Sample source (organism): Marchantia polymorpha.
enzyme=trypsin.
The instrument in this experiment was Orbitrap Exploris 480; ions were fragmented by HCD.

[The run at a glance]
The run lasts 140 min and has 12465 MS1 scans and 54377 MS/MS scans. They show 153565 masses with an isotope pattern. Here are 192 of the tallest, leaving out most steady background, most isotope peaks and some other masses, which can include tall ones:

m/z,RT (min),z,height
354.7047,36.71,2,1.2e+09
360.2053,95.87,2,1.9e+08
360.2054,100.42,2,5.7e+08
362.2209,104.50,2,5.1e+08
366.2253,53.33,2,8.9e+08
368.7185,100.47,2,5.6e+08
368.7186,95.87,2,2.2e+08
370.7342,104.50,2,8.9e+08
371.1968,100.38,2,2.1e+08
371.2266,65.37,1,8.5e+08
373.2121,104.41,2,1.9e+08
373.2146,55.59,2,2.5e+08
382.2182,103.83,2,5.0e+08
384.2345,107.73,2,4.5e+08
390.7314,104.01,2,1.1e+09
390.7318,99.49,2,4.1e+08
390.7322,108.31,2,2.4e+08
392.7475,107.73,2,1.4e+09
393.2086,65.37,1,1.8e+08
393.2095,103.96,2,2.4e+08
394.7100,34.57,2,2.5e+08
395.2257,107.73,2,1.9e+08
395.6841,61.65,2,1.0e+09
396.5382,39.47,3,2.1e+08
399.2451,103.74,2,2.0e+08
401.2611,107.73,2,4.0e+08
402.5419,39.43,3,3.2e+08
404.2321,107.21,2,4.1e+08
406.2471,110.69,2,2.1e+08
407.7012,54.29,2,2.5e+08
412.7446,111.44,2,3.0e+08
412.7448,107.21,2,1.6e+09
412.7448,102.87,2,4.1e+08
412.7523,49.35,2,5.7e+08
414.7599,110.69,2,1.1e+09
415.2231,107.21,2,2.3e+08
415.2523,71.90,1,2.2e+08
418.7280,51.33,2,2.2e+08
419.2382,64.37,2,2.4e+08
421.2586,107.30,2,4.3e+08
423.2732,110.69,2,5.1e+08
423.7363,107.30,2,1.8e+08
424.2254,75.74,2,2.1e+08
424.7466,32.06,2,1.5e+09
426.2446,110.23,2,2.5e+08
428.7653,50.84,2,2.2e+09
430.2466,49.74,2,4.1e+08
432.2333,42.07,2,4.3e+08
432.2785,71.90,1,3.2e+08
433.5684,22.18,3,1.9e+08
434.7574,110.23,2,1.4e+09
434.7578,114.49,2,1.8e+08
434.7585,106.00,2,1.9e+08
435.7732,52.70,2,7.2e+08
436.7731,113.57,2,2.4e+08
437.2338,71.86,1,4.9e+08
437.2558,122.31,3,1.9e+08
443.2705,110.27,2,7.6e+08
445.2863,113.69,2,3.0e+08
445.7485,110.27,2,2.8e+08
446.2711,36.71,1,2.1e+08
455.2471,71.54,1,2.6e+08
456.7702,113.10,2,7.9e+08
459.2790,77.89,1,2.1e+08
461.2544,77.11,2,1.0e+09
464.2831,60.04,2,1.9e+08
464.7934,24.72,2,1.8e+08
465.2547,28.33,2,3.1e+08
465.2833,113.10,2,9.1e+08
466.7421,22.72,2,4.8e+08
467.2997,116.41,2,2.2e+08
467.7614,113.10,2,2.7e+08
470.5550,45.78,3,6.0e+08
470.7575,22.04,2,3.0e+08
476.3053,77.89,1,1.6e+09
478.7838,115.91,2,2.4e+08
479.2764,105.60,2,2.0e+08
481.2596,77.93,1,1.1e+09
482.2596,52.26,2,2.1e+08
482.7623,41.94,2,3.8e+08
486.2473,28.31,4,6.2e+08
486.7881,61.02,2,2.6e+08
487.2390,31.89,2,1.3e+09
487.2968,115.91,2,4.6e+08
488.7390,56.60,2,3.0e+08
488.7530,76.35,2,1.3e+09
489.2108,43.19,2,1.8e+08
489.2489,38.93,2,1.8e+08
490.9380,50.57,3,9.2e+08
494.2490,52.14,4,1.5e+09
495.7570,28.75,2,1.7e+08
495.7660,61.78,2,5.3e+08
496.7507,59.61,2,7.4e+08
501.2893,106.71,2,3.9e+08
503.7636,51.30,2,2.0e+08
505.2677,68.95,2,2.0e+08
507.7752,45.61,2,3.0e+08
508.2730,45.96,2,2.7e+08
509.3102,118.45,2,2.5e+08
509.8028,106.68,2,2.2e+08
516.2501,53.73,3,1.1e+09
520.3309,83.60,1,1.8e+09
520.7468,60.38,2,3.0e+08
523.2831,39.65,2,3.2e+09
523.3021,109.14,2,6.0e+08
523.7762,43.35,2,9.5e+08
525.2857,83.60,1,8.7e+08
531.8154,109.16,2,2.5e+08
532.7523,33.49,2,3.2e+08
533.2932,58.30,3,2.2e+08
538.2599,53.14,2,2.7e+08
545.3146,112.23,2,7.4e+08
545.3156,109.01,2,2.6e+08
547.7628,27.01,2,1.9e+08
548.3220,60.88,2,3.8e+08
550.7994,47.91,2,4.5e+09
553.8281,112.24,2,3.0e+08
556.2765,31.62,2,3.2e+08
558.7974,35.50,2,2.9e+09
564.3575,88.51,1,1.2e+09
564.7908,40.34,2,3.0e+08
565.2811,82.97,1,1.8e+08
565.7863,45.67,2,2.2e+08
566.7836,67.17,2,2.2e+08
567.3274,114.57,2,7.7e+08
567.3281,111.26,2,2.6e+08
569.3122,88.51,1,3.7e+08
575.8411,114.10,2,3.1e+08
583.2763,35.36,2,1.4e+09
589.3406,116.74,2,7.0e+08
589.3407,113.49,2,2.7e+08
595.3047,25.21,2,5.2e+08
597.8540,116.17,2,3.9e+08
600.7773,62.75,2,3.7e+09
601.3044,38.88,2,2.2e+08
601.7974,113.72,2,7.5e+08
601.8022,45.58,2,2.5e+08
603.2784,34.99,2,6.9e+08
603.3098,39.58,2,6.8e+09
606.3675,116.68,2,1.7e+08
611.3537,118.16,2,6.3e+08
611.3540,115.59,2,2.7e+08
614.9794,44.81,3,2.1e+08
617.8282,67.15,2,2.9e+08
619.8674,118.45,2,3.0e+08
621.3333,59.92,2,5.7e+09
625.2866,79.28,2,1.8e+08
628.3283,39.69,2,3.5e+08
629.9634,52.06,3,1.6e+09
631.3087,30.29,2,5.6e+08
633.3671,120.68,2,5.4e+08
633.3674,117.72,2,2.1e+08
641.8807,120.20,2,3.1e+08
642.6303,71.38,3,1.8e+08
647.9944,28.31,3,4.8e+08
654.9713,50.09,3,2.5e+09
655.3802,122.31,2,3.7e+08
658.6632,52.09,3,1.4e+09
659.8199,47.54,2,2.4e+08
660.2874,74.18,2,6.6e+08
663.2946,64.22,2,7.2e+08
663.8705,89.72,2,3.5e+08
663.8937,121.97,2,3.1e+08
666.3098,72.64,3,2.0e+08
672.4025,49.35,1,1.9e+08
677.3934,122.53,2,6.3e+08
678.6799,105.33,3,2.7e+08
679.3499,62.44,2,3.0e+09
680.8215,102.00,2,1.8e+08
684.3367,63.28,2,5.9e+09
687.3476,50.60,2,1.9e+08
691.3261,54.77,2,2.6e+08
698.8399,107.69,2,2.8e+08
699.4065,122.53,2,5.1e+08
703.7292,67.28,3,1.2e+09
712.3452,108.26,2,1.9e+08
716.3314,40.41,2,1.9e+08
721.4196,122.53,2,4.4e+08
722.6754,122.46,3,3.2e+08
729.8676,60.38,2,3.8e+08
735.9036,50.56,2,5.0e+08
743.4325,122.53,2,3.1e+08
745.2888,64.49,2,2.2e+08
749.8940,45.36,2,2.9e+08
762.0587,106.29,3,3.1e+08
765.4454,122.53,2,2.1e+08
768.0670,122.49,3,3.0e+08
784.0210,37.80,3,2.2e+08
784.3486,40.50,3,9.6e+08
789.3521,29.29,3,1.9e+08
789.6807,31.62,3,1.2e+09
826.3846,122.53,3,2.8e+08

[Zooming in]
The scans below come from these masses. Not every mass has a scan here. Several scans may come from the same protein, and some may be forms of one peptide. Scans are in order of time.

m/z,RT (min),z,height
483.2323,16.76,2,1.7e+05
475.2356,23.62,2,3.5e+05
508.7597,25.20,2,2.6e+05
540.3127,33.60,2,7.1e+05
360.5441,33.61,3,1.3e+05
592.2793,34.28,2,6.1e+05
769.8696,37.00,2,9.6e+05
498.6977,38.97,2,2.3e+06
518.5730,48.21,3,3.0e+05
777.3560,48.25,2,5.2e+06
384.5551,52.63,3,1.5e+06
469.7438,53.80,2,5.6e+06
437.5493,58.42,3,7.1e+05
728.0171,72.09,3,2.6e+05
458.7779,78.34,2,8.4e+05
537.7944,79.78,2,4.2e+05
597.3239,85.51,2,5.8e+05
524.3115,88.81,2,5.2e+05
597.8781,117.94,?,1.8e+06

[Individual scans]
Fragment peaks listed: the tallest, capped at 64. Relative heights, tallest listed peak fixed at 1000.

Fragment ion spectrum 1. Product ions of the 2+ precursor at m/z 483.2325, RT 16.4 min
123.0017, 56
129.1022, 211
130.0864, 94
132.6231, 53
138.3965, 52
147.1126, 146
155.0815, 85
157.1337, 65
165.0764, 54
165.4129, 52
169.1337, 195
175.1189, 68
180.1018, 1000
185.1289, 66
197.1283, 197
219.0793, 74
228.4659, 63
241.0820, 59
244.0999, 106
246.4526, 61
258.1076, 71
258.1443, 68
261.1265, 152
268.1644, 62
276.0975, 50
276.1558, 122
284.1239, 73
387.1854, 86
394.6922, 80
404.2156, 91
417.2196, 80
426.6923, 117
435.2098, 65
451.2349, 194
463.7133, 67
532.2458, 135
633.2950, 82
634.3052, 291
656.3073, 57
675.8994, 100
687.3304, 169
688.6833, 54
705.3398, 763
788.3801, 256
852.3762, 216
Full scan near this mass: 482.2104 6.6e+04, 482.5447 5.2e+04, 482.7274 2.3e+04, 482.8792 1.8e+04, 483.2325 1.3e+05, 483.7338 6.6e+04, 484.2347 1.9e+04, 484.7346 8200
What each peak is:
  147.11 y1+
  276.16 y2+
  404.22 y3+
  634.31 y5+
  705.34 y6+
  852.38 y7+
  426.69 y7++
  261.13 b2+
  129.10 y1-H2O+
  130.09 y1-NH3+
  258.14 y2-H2O+
  387.19 y3-NH3+
  687.33 y6-H2O+
  788.38 y7-CH4SO+
  394.69 y7-CH4SO++
  197.13 b2-CH4SO+
  268.16 b3-CH4SO+
  451.23 precursor-CH4SO++
Plausible peptides:
1) LM[Oxidation]ATEQEK [99%]
Source protein: Uncharacterized protein (AXG93_3384s1030, A0A176WEW8)

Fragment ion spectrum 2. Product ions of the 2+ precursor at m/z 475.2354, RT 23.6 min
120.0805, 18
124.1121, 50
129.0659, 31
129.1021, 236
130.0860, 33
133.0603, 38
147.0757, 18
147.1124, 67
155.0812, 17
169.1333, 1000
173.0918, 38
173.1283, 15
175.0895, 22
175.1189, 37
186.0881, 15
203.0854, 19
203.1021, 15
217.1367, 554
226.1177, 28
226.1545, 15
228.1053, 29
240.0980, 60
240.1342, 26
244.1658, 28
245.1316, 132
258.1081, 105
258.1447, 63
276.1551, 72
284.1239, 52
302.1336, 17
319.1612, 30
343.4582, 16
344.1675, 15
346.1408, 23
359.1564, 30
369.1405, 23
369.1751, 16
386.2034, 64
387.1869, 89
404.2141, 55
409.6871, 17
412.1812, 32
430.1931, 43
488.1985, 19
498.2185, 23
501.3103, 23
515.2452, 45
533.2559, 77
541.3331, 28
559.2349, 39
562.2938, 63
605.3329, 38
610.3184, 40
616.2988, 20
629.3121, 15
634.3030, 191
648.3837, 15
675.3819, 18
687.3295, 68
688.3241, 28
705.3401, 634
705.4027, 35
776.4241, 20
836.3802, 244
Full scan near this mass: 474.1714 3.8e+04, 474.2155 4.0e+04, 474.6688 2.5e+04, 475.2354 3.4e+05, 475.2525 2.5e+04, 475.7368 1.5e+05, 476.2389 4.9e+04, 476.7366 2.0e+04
Against scan 1, this peptide measures about 15.99 Da lighter. Shared peaks include scan 1's y1+, y2+, y3+, y5+ and y6+. Moved by the same mass: scan 1's b2+ to 245.13, y7+ to 836.38.
What each peak is:
  147.11 y1+
  276.16 y2+
  404.21 y3+
  533.26 y4+
  634.30 y5+
  705.34 y6+
  836.38 y7+
  245.13 b2+
  129.10 y1-H2O+
  130.09 y1-NH3+
  258.14 y2-H2O+
  386.20 y3-H2O+
  387.19 y3-NH3+
  515.25 y4-H2O+
  616.30 y5-H2O+
  687.33 y6-H2O+
  344.17 y6-H2O++
  409.69 y7-H2O++
  217.14 a2+
  155.08 internal AT-H2O
  173.09 internal AT
  175.09 internal MA-CO
  203.09 internal MA
  240.10 internal EQ-H2O
  258.11 internal EQ
  284.12 internal ATE-H2O
  302.13 internal ATE
  359.16 internal TEQ
  430.19 internal ATEQ
  488.20 internal TEQE
Plausible peptides:
1) LMATEQEK [99%]
Source protein: Uncharacterized protein (AXG93_3384s1030, A0A176WEW8)

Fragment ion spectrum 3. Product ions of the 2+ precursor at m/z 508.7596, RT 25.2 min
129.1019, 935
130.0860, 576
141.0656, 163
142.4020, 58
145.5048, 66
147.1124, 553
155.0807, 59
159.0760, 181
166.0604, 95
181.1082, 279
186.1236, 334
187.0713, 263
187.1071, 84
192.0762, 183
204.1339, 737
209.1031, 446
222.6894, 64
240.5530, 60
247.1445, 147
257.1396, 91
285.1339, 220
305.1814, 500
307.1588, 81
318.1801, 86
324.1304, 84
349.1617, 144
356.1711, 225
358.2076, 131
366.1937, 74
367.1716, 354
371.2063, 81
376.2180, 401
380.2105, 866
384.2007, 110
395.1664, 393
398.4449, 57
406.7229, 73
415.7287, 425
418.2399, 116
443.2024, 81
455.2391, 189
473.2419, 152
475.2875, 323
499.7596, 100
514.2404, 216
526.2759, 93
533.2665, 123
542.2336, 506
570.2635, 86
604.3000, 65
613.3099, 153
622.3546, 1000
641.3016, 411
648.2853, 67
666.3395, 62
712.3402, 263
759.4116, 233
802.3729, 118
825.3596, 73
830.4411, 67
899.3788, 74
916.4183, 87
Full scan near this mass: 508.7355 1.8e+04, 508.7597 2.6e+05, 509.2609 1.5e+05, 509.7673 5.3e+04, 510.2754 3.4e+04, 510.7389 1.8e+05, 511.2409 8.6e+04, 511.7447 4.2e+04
What each peak is:
  147.11 y1+
  204.13 y2+
  305.18 y3+
  376.22 y4+
  475.29 y5+
  622.35 y6+
  759.41 y7+
  380.21 y7++
  415.73 y8++
  473.24 y9++
  187.07 b2+
  395.17 b4+
  542.23 b5+
  641.30 b6+
  712.34 b7+
  129.10 y1-H2O+
  130.09 y1-NH3+
  186.12 y2-H2O+
  187.11 y2-NH3+
  358.21 y4-H2O+
  371.21 y7-H2O++
  406.72 y8-H2O++
  159.08 a2+
  367.17 a4+
  514.24 a5+
  613.31 a6+
  499.76 precursor-H2O++
  181.11 internal AH-CO
  209.10 internal AH
  247.14 internal FV
  257.14 internal HF-CO
  285.13 internal HF
  318.18 internal FVA
  324.13 internal DAH
  356.17 internal AHF
  384.20 internal HFV
  455.24 internal AHFV
Plausible peptides:
1) ADAHFVATGK [99%]
Source protein: FAD/NAD(P)-binding domain-containing protein (AXG93_3833s1250, A0A176VN79)

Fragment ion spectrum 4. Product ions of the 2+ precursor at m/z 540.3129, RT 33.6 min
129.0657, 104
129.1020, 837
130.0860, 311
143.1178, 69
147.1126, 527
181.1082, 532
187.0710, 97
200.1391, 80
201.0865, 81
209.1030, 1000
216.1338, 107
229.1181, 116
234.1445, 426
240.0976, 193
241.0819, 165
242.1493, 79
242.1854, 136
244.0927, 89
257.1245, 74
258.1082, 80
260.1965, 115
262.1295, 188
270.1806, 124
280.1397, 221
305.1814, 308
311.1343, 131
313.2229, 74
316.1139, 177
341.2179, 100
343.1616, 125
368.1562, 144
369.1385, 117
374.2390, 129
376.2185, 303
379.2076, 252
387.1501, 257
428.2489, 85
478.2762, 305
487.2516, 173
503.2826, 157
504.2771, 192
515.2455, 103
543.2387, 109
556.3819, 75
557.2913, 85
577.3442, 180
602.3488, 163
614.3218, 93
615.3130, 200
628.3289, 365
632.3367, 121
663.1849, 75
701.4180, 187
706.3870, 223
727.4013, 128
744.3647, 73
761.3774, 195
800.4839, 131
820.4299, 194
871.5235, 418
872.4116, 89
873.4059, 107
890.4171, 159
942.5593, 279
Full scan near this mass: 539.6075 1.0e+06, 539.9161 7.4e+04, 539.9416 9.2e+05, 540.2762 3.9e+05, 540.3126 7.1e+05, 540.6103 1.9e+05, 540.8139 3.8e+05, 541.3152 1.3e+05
What each peak is:
  147.11 y1+
  260.20 y2+
  374.24 y3+
  503.28 y4+
  602.35 y5+
  701.42 y6+
  800.48 y7+
  871.52 y8+
  942.56 y9+
  209.10 b2+
  280.14 b3+
  379.21 b4+
  478.28 b5+
  577.34 b6+
  706.39 b7+
  820.43 b8+
  129.10 y1-H2O+
  130.09 y1-NH3+
  262.13 b3-H2O+
  181.11 a2+
  229.12 internal VE
  242.15 internal AAV
  244.09 internal EN
  270.18 internal AVV
  341.22 internal AAVV
  343.16 internal VEN
Plausible peptides:
1) HAAVVVENIK [99%]
Source protein: FAD/NAD(P)-binding domain-containing protein (AXG93_3833s1250, A0A176VN79)
Probable second peptide in the scan: LKADEAVEEQQAASK, 3+, precursor 539.61. Ions: y2+ 234.14, b2+ 242.19, y3+ 305.18, b3+ 313.22, y4+ 376.22, b4+ 428.25, y5+ 504.28, b5+ 557.29, b6+ 628.33, y6+ 632.34, b7+ 727.40, y7+ 761.38, y8+ 890.42

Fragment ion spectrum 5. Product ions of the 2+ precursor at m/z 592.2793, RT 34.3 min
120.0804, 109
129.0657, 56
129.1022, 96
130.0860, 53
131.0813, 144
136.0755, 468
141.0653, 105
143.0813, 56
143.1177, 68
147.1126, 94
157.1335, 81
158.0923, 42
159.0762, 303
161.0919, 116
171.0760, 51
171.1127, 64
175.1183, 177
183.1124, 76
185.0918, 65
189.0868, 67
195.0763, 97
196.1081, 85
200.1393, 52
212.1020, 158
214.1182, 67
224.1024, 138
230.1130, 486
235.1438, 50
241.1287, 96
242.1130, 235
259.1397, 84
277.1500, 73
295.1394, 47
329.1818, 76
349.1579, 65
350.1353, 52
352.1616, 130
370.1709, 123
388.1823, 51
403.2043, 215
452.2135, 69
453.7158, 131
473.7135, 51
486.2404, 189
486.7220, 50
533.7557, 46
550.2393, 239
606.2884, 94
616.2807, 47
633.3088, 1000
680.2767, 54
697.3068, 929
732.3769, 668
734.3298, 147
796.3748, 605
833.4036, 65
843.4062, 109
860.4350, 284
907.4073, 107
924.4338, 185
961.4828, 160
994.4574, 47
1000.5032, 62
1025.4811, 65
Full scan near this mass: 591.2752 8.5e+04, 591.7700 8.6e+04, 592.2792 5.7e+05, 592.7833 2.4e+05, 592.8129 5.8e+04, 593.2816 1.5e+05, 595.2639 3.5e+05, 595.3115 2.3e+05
What each peak is:
  175.12 y1+
  403.20 y3+
  550.24 y4+
  697.31 y5+
  349.16 y5++
  796.37 y6+
  924.43 y7+
  1025.48 y8+
  159.08 b2+
  388.18 b4+
  158.09 y1-NH3+
  486.24 y4-CH4SO+
  633.31 y5-CH4SO+
  680.28 y5-NH3+
  732.38 y6-CH4SO+
  860.44 y7-CH4SO+
  907.41 y7-NH3+
  961.48 y8-CH4SO+
  141.07 b2-H2O+
  242.11 b3-H2O+
  370.17 b4-H2O+
  131.08 a2+
  329.18 internal TQV
  120.08 immonium F
Plausible peptides:
1) GTTQVFM[Oxidation]NNR [99%]
Source protein: Uncharacterized protein (AXG93_3384s1030, A0A176WEW8)

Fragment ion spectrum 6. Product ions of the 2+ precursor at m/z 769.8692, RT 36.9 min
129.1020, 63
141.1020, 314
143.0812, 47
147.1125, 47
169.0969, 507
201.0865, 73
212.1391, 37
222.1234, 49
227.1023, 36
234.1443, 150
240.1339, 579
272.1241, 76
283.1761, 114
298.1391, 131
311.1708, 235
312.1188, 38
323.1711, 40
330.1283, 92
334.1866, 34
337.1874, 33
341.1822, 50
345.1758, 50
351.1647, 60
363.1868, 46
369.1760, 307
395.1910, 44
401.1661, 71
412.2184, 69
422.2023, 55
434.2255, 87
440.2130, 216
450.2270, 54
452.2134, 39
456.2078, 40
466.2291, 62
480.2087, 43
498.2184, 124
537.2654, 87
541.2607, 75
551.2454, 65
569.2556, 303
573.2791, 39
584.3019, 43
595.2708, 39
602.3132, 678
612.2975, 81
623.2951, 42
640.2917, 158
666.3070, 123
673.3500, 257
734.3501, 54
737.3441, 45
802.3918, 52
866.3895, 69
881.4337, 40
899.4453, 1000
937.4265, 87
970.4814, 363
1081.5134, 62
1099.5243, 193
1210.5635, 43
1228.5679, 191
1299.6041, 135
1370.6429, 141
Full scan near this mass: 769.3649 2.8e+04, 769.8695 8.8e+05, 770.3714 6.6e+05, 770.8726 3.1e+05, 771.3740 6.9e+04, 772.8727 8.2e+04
What each peak is:
  147.11 y1+
  234.14 y2+
  363.19 y3+
  434.23 y4+
  602.31 y6+
  673.35 y7+
  802.39 y8+
  899.45 y9+
  450.23 y9++
  970.48 y10+
  1099.52 y11+
  1228.57 y12+
  1299.60 y13+
  1370.64 y14+
  734.35 y15++
  169.10 b2+
  240.13 b3+
  311.17 b4+
  440.21 b5+
  569.26 b6+
  640.29 b7+
  737.34 b8+
  866.39 b9+
  937.43 b10+
  129.10 y1-H2O+
  345.18 y3-H2O+
  584.30 y6-H2O+
  881.43 y9-H2O+
  1081.51 y11-H2O+
  541.26 y11-H2O++
  1210.56 y12-H2O+
  222.12 b3-H2O+
  422.20 b5-H2O+
  551.25 b6-H2O+
  141.10 a2+
  212.14 a3+
  283.18 a4+
  412.22 a5+
  612.30 a7+
  143.08 internal AA
  201.09 internal AE
  227.10 internal PE
  272.12 internal AAE
  298.14 internal EAP
  312.12 internal AEE-H2O
  330.13 internal AEE
  369.18 internal PAAE
  395.19 internal PEAP
  401.17 internal AAEE
  456.21 internal PAAES
  466.23 internal PEAPA
  498.22 internal PAAEE
  537.27 internal PEAPAA
Plausible peptides:
1) APAAEEAPEAPAAESK [99%]
Source protein: Globin domain-containing protein (AXG93_1112s1240, A0A176WAI3)

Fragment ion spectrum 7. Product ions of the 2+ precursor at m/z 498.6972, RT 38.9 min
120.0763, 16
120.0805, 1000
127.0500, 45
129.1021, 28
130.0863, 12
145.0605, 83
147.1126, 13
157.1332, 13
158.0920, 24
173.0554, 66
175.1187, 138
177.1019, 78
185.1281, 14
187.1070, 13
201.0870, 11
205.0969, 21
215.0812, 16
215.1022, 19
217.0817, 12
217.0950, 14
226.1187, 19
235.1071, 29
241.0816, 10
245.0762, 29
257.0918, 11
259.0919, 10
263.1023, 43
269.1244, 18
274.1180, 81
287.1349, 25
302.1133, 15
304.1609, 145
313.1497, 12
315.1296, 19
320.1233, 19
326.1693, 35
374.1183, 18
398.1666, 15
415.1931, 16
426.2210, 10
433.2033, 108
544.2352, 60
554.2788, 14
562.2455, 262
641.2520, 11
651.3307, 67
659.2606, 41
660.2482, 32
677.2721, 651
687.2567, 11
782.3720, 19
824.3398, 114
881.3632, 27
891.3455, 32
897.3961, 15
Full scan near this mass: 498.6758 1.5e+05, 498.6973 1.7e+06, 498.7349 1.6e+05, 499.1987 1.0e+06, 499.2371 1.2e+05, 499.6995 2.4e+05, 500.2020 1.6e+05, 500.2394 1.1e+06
What each peak is:
  175.12 y1+
  304.16 y2+
  433.20 y3+
  562.25 y4+
  677.27 y5+
  824.34 y6+
  881.36 y7+
  173.06 b2+
  320.12 b3+
  158.09 y1-NH3+
  287.13 y2-NH3+
  415.19 y3-H2O+
  544.24 y4-H2O+
  659.26 y5-H2O+
  660.25 y5-NH3+
  302.11 b3-H2O+
  145.06 a2+
  177.10 internal GF-CO
  205.10 internal GF
  217.08 internal DE-CO
  235.11 internal FD-CO
  241.08 internal EE-H2O
  245.08 internal DE
  259.09 internal EE
  263.10 internal FD
  374.12 internal DEE
  120.08 immonium F
Plausible peptides:
1) DGFDEEER [99%]
Source protein: Uncharacterized protein (AXG93_3384s1030, A0A176WEW8)

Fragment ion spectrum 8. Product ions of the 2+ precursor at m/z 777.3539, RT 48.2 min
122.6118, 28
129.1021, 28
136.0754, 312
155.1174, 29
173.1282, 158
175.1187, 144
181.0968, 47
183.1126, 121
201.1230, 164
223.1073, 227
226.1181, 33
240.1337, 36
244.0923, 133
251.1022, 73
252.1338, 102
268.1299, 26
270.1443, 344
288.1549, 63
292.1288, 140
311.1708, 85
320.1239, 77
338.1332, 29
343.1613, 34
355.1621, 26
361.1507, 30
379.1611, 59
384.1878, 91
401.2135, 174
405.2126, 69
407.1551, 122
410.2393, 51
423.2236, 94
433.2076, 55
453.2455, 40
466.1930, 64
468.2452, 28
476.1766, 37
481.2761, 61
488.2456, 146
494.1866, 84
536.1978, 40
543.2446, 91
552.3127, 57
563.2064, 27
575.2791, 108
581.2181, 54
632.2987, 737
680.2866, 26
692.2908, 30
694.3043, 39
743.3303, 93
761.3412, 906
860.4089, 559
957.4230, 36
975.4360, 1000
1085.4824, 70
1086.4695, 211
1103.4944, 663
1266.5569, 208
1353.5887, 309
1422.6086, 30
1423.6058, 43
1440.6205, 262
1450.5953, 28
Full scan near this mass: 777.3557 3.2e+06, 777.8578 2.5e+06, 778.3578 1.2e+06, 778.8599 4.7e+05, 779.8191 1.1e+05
What each peak is:
  175.12 y1+
  401.21 y3+
  488.25 y4+
  575.28 y5+
  632.30 y6+
  761.34 y7+
  860.41 y8+
  975.44 y9+
  1103.49 y10+
  1266.56 y11+
  1353.59 y12+
  1440.62 y13+
  201.12 b2+
  288.15 b3+
  694.30 b6+
  384.19 y3-NH3+
  743.33 y7-H2O+
  957.42 y9-H2O+
  1085.48 y10-H2O+
  1086.47 y10-NH3+
  543.24 y10-H2O++
  1422.61 y13-H2O+
  1423.61 y13-NH3+
  183.11 b2-H2O+
  270.14 b3-H2O+
  433.21 b4-H2O+
  173.13 a2+
  223.11 internal SY-CO
  244.09 internal QD
  251.10 internal SY
  292.13 internal YQ
  320.12 internal SSY-H2O
  338.13 internal SSY
  343.16 internal QDV
  361.15 internal SYQ-H2O
  379.16 internal SYQ
  407.16 internal YQD
  466.19 internal SSYQ
  494.19 internal SYQD
  136.08 immonium Y
Plausible peptides:
1) ISSYQDVEGSSPER [99%]
Source protein: Uncharacterized protein (AXG93_3384s1030, A0A176WEW8)

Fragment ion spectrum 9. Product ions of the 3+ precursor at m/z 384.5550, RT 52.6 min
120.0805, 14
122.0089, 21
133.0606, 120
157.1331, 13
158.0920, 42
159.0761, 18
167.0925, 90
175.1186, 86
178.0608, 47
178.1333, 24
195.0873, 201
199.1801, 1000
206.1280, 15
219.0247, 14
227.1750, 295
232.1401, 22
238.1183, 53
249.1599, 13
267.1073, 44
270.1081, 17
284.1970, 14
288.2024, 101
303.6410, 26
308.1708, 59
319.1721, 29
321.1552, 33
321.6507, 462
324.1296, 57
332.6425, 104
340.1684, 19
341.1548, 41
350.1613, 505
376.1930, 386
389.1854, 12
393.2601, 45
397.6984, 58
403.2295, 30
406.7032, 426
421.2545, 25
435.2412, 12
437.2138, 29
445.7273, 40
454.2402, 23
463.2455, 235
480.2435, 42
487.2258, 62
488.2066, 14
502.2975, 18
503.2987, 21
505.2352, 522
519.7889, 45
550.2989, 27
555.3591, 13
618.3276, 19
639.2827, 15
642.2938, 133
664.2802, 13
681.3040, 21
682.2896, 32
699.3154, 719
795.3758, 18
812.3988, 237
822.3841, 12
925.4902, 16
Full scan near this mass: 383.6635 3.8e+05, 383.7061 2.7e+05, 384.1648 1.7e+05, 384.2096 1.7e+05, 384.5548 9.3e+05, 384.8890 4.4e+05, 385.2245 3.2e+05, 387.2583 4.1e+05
What each peak is:
  175.12 y1+
  232.14 y2+
  319.17 y3+
  376.19 y4+
  505.24 y5+
  642.29 y6+
  321.65 y6++
  699.32 y7+
  350.16 y7++
  812.40 y8+
  406.70 y8++
  925.49 y9+
  463.25 y9++
  519.79 y10++
  227.18 b2+
  158.09 y1-NH3+
  487.23 y5-H2O+
  488.21 y5-NH3+
  681.30 y7-H2O+
  682.29 y7-NH3+
  341.15 y7-H2O++
  795.38 y8-NH3+
  397.70 y8-H2O++
  454.24 y9-H2O++
  199.18 a2+
  167.09 internal GH-CO
  195.09 internal GH
  267.11 internal HE
  284.20 internal LLG
  308.17 internal LGH
  324.13 internal GHE
  421.25 internal LLGH
  437.21 internal LGHE
Plausible peptides:
1) LLLLGHEGSGR [99%]
Source protein: Uncharacterized protein (AXG93_3384s1030, A0A176WEW8)

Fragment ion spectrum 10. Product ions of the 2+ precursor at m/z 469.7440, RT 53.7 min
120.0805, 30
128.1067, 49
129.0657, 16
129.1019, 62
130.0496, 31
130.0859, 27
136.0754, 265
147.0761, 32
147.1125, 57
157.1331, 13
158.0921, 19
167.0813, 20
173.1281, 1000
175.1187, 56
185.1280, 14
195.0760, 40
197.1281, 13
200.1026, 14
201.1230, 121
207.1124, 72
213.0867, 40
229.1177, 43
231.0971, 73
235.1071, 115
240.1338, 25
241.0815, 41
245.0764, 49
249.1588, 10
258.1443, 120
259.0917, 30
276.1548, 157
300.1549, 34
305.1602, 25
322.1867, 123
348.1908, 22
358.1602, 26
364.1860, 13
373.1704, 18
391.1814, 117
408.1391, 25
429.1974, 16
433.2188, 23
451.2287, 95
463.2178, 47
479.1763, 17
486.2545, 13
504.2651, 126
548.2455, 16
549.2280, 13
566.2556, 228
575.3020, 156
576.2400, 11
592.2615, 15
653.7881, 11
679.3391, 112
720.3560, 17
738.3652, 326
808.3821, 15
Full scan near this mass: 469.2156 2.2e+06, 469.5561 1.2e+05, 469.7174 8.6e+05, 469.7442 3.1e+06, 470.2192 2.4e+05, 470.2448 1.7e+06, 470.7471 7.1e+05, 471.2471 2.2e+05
What each peak is:
  147.11 y1+
  276.15 y2+
  391.18 y3+
  504.27 y4+
  575.30 y5+
  738.37 y6+
  201.12 b2+
  364.19 b3+
  129.10 y1-H2O+
  130.09 y1-NH3+
  258.14 y2-H2O+
  373.17 y3-H2O+
  486.25 y4-H2O+
  720.36 y6-H2O+
  173.13 a2+
  157.13 internal AL-CO
  185.13 internal AL
  207.11 internal YA-CO
  229.12 internal LD
  235.11 internal YA
  245.08 internal DE
  300.15 internal ALD
  348.19 internal IYA
  358.16 internal LDE
  429.20 internal ALDE
  463.22 internal YALD
  136.08 immonium Y
Plausible peptides:
1) SIYALDEK [99%]
Source protein: Uncharacterized protein (AXG93_3384s1030, A0A176WEW8)

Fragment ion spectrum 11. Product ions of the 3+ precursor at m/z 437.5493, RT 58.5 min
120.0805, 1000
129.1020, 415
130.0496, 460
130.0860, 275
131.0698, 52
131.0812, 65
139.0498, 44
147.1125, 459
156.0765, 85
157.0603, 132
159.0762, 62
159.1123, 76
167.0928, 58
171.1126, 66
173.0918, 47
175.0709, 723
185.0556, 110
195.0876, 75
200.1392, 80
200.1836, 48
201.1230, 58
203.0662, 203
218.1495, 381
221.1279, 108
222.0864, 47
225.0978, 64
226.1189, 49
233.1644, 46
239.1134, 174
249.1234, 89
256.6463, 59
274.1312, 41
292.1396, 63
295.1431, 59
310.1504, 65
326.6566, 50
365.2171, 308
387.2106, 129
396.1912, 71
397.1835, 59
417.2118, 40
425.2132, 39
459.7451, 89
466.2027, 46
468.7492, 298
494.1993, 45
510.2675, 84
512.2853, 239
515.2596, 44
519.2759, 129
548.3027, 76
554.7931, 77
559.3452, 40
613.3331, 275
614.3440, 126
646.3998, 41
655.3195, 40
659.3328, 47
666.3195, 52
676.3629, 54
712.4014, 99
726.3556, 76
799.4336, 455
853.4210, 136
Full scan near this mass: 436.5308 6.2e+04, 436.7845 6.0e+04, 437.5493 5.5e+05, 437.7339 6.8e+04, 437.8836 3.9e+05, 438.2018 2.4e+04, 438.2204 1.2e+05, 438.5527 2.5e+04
What each peak is:
  147.11 y1+
  218.15 y2+
  365.22 y3+
  512.29 y4+
  256.65 y4++
  613.33 y5+
  712.40 y6+
  799.43 y7+
  468.75 y8++
  519.28 y9++
  554.79 y10++
  203.07 b2+
  129.10 y1-H2O+
  130.09 y1-NH3+
  200.14 y2-H2O+
  201.12 y2-NH3+
  459.75 y8-H2O++
  510.27 y9-H2O++
  185.06 b2-H2O+
  494.20 b5-H2O+
  175.07 a2+
  131.08 internal SA-CO
  159.08 internal SA
  173.09 internal AT
  221.13 internal TF-CO
  225.10 internal HS
  239.11 internal TH
  249.12 internal TF
  292.14 internal ATH-H2O
  295.14 internal FF
  310.15 internal ATH
  396.19 internal TFF
  397.18 internal SATH
  425.21 internal THSV
  120.08 immonium F
Plausible peptides:
1) DSATHSVTFFAK [99%]
Source protein: Globin domain-containing protein (AXG93_1112s1240, A0A176WAI3)

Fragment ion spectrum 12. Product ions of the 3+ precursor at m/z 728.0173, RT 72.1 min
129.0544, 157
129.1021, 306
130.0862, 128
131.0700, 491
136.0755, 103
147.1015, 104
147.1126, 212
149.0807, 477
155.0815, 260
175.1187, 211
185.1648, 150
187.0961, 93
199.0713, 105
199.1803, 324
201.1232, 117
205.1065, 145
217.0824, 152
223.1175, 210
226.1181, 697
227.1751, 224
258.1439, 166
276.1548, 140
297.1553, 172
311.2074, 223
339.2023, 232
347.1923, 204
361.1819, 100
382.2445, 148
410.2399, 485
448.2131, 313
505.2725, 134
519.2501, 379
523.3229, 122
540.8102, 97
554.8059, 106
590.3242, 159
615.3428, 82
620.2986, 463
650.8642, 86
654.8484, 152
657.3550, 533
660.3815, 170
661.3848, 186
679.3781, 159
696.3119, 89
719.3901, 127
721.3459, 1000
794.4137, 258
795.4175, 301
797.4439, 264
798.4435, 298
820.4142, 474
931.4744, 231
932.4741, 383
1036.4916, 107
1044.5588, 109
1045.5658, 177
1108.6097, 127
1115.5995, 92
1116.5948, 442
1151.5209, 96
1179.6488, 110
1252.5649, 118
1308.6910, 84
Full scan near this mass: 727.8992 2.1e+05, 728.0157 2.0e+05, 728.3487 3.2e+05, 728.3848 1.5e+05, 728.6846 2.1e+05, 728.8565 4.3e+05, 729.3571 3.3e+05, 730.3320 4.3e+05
What each peak is:
  175.12 y1+
  361.18 y3+
  448.21 y4+
  519.25 y5+
  620.30 y6+
  721.35 y7+
  820.41 y8+
  1036.49 y10+
  1151.52 y11+
  1252.56 y12+
  227.18 b2+
  199.18 a2+
Plausible peptides:
1) ILESTVESATDSEVTTASGER [99%]
Source protein: FAD/NAD(P)-binding domain-containing protein (AXG93_3833s1250, A0A176VN79)

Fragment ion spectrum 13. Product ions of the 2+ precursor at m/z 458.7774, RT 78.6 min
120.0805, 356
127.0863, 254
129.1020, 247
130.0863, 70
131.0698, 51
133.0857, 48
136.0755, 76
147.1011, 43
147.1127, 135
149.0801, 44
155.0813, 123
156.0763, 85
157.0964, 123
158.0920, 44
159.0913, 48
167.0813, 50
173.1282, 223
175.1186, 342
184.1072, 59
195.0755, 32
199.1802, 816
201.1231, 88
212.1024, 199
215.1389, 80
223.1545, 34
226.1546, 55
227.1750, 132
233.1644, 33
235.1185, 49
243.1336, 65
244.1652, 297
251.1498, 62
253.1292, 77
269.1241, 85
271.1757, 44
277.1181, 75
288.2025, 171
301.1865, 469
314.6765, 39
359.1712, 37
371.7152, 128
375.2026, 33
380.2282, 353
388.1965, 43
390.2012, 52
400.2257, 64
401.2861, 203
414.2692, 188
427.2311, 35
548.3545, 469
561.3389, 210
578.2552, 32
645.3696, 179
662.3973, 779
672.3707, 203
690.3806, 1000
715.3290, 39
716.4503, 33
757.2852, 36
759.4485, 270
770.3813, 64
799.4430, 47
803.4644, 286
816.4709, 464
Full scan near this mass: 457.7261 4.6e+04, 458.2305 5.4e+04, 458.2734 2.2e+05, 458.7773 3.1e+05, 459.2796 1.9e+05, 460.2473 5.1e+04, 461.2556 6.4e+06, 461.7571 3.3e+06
What each peak is:
  147.11 y1+
  244.17 y2+
  301.19 y3+
  414.27 y4+
  561.34 y5+
  690.38 y6+
  803.46 y7+
  227.18 b2+
  129.10 y1-H2O+
  130.09 y1-NH3+
  226.15 y2-H2O+
  672.37 y6-H2O+
  199.18 a2+
  390.20 internal IEF
  120.08 immonium F
Plausible peptides:
1) LIEFLGPK [99%]
Source protein: FAD/NAD(P)-binding domain-containing protein (AXG93_3833s1250, A0A176VN79)

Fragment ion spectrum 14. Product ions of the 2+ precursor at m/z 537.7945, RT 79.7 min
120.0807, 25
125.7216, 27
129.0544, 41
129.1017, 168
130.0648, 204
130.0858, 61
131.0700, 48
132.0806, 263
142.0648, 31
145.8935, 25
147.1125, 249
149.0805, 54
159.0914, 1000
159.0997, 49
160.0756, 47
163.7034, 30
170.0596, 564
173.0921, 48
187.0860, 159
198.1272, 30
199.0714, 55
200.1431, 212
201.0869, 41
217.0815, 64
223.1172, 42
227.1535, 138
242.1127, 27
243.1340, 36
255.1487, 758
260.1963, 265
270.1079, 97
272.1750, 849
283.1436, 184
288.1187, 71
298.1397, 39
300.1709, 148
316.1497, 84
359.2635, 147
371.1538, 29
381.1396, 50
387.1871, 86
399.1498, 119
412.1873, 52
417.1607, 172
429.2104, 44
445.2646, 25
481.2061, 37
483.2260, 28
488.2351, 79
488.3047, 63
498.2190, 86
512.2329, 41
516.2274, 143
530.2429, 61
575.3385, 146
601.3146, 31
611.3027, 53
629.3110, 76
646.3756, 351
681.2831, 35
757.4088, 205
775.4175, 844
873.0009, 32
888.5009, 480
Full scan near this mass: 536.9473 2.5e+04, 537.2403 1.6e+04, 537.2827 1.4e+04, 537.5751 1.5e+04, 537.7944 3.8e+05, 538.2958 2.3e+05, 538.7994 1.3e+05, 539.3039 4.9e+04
What each peak is:
  147.11 y1+
  260.20 y2+
  359.26 y3+
  488.30 y4+
  575.34 y5+
  646.38 y6+
  775.42 y7+
  888.50 y8+
  300.17 b2+
  429.21 b3+
  129.10 y1-H2O+
  130.09 y1-NH3+
  757.41 y7-H2O+
  272.18 a2+
  173.09 internal EA-CO
  199.07 internal SE-H2O
  201.09 internal EA
  217.08 internal SE
  243.13 internal LE
  270.11 internal EAS-H2O
  288.12 internal EAS
  298.14 internal SEV-H2O
  316.15 internal SEV
  387.19 internal ASEV
  417.16 internal EASE
  159.09 immonium W
Plausible peptides:
1) WLEASEVLK [99%]
Source protein: FAD/NAD(P)-binding domain-containing protein (AXG93_3833s1250, A0A176VN79)

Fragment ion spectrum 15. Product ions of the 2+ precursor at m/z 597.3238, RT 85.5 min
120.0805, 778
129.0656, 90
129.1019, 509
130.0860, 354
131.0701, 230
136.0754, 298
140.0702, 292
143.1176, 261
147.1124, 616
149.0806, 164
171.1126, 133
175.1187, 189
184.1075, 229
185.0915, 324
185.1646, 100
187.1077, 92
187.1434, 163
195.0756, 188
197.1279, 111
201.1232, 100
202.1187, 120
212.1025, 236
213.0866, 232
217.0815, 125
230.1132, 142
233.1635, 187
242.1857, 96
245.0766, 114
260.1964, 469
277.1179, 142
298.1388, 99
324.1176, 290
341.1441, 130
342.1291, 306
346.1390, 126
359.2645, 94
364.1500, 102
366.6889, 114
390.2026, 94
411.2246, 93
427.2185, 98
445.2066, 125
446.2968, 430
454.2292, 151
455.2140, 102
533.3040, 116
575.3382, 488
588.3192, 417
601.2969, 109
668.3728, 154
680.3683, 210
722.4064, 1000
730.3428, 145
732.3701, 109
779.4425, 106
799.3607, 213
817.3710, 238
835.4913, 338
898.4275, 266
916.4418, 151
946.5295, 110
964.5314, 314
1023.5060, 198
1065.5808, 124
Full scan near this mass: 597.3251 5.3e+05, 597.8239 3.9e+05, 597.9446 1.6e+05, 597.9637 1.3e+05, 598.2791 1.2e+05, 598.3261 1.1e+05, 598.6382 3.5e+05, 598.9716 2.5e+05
What each peak is:
  147.11 y1+
  260.20 y2+
  359.26 y3+
  446.30 y4+
  575.34 y5+
  722.41 y6+
  835.49 y7+
  964.53 y8+
  1065.58 y9+
  230.11 b2+
  129.10 y1-H2O+
  130.09 y1-NH3+
  242.19 y2-H2O+
  946.53 y8-H2O+
  212.10 b2-H2O+
  213.09 b2-NH3+
  341.14 b3-H2O+
  342.13 b3-NH3+
  454.23 b4-H2O+
  455.21 b4-NH3+
  601.30 b5-H2O+
  730.34 b6-H2O+
  817.37 b7-H2O+
  916.44 b8-H2O+
  202.12 a2+
  588.32 precursor-H2O++
  187.11 internal SV
  217.08 internal ES
  277.12 internal FE
  346.14 internal FES-H2O
  364.15 internal FES
  390.20 internal ELF
  120.08 immonium F
Plausible peptides:
1) QTELFESVLK [99%]
Source protein: Uncharacterized protein (AXG93_3384s1030, A0A176WEW8)

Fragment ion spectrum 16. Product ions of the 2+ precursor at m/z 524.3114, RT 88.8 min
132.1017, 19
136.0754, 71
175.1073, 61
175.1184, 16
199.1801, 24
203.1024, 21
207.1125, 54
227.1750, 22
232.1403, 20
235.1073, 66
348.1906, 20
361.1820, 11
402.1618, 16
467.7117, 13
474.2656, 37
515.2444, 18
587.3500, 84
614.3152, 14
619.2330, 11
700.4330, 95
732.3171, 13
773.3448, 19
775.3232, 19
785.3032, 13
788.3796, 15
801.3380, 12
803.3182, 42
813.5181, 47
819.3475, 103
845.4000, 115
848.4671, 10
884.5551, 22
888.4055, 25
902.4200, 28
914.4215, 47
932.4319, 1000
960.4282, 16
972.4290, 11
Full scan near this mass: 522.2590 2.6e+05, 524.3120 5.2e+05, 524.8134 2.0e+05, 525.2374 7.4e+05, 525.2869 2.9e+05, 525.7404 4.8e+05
What each peak is:
  175.12 y1+
  232.14 y2+
  361.18 y3+
  474.27 y4+
  587.35 y5+
  700.43 y6+
  813.52 y7+
  884.56 y8+
  235.11 b2+
  348.19 b3+
  207.11 a2+
  136.08 immonium Y
Plausible peptides:
1) YAIILLEGR [99%]
Source protein: Uncharacterized protein (AXG93_3384s1030, A0A176WEW8)

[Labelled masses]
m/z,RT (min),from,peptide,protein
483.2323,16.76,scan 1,LM[Oxidation]ATEQEK,Uncharacterized protein (A0A176WEW8)
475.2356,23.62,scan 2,LMATEQEK,Uncharacterized protein (A0A176WEW8)
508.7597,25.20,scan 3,ADAHFVATGK,FAD/NAD(P)-binding domain-containing protein (A0A176VN79)
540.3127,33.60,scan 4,HAAVVVENIK,FAD/NAD(P)-binding domain-containing protein (A0A176VN79)
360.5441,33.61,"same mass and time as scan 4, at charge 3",HAAVVVENIK,FAD/NAD(P)-binding domain-containing protein (A0A176VN79)
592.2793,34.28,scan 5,GTTQVFM[Oxidation]NNR,Uncharacterized protein (A0A176WEW8)
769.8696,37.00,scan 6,APAAEEAPEAPAAESK,Globin domain-containing protein (A0A176WAI3)
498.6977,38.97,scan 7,DGFDEEER,Uncharacterized protein (A0A176WEW8)
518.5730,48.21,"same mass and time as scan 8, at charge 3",ISSYQDVEGSSPER,Uncharacterized protein (A0A176WEW8)
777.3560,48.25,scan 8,ISSYQDVEGSSPER,Uncharacterized protein (A0A176WEW8)
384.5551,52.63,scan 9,LLLLGHEGSGR,Uncharacterized protein (A0A176WEW8)
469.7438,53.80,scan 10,SIYALDEK,Uncharacterized protein (A0A176WEW8)
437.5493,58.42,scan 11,DSATHSVTFFAK,Globin domain-containing protein (A0A176WAI3)
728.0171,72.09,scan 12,ILESTVESATDSEVTTASGER,FAD/NAD(P)-binding domain-containing protein (A0A176VN79)
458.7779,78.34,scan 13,LIEFLGPK,FAD/NAD(P)-binding domain-containing protein (A0A176VN79)
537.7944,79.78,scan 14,WLEASEVLK,FAD/NAD(P)-binding domain-containing protein (A0A176VN79)
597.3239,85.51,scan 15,QTELFESVLK,Uncharacterized protein (A0A176WEW8)
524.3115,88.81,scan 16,YAIILLEGR,Uncharacterized protein (A0A176WEW8)
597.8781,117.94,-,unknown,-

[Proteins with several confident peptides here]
- Scans 1, 2, 5, 7, 8, 9, 10, 15 and 16: 8 peptides of Uncharacterized protein (AXG93_3384s1030, A0A176WEW8). These scans cover residues 812-821, 878-888, 901-908, 922-930, 957-964, 1067-1080, 1133-1142 and 1221-1228 of its 1279 residues.
- Scans 3, 4, 12, 13 and 14: 5 peptides of FAD/NAD(P)-binding domain-containing protein (AXG93_3833s1250, A0A176VN79). These scans cover residues 71-91, 168-175, 218-227, 233-241 and 287-296 of its 362 residues.
- Scans 6 and 11: 2 peptides of Globin domain-containing protein (AXG93_1112s1240, A0A176WAI3). These scans cover residues 81-92 and 254-269 of its 272 residues.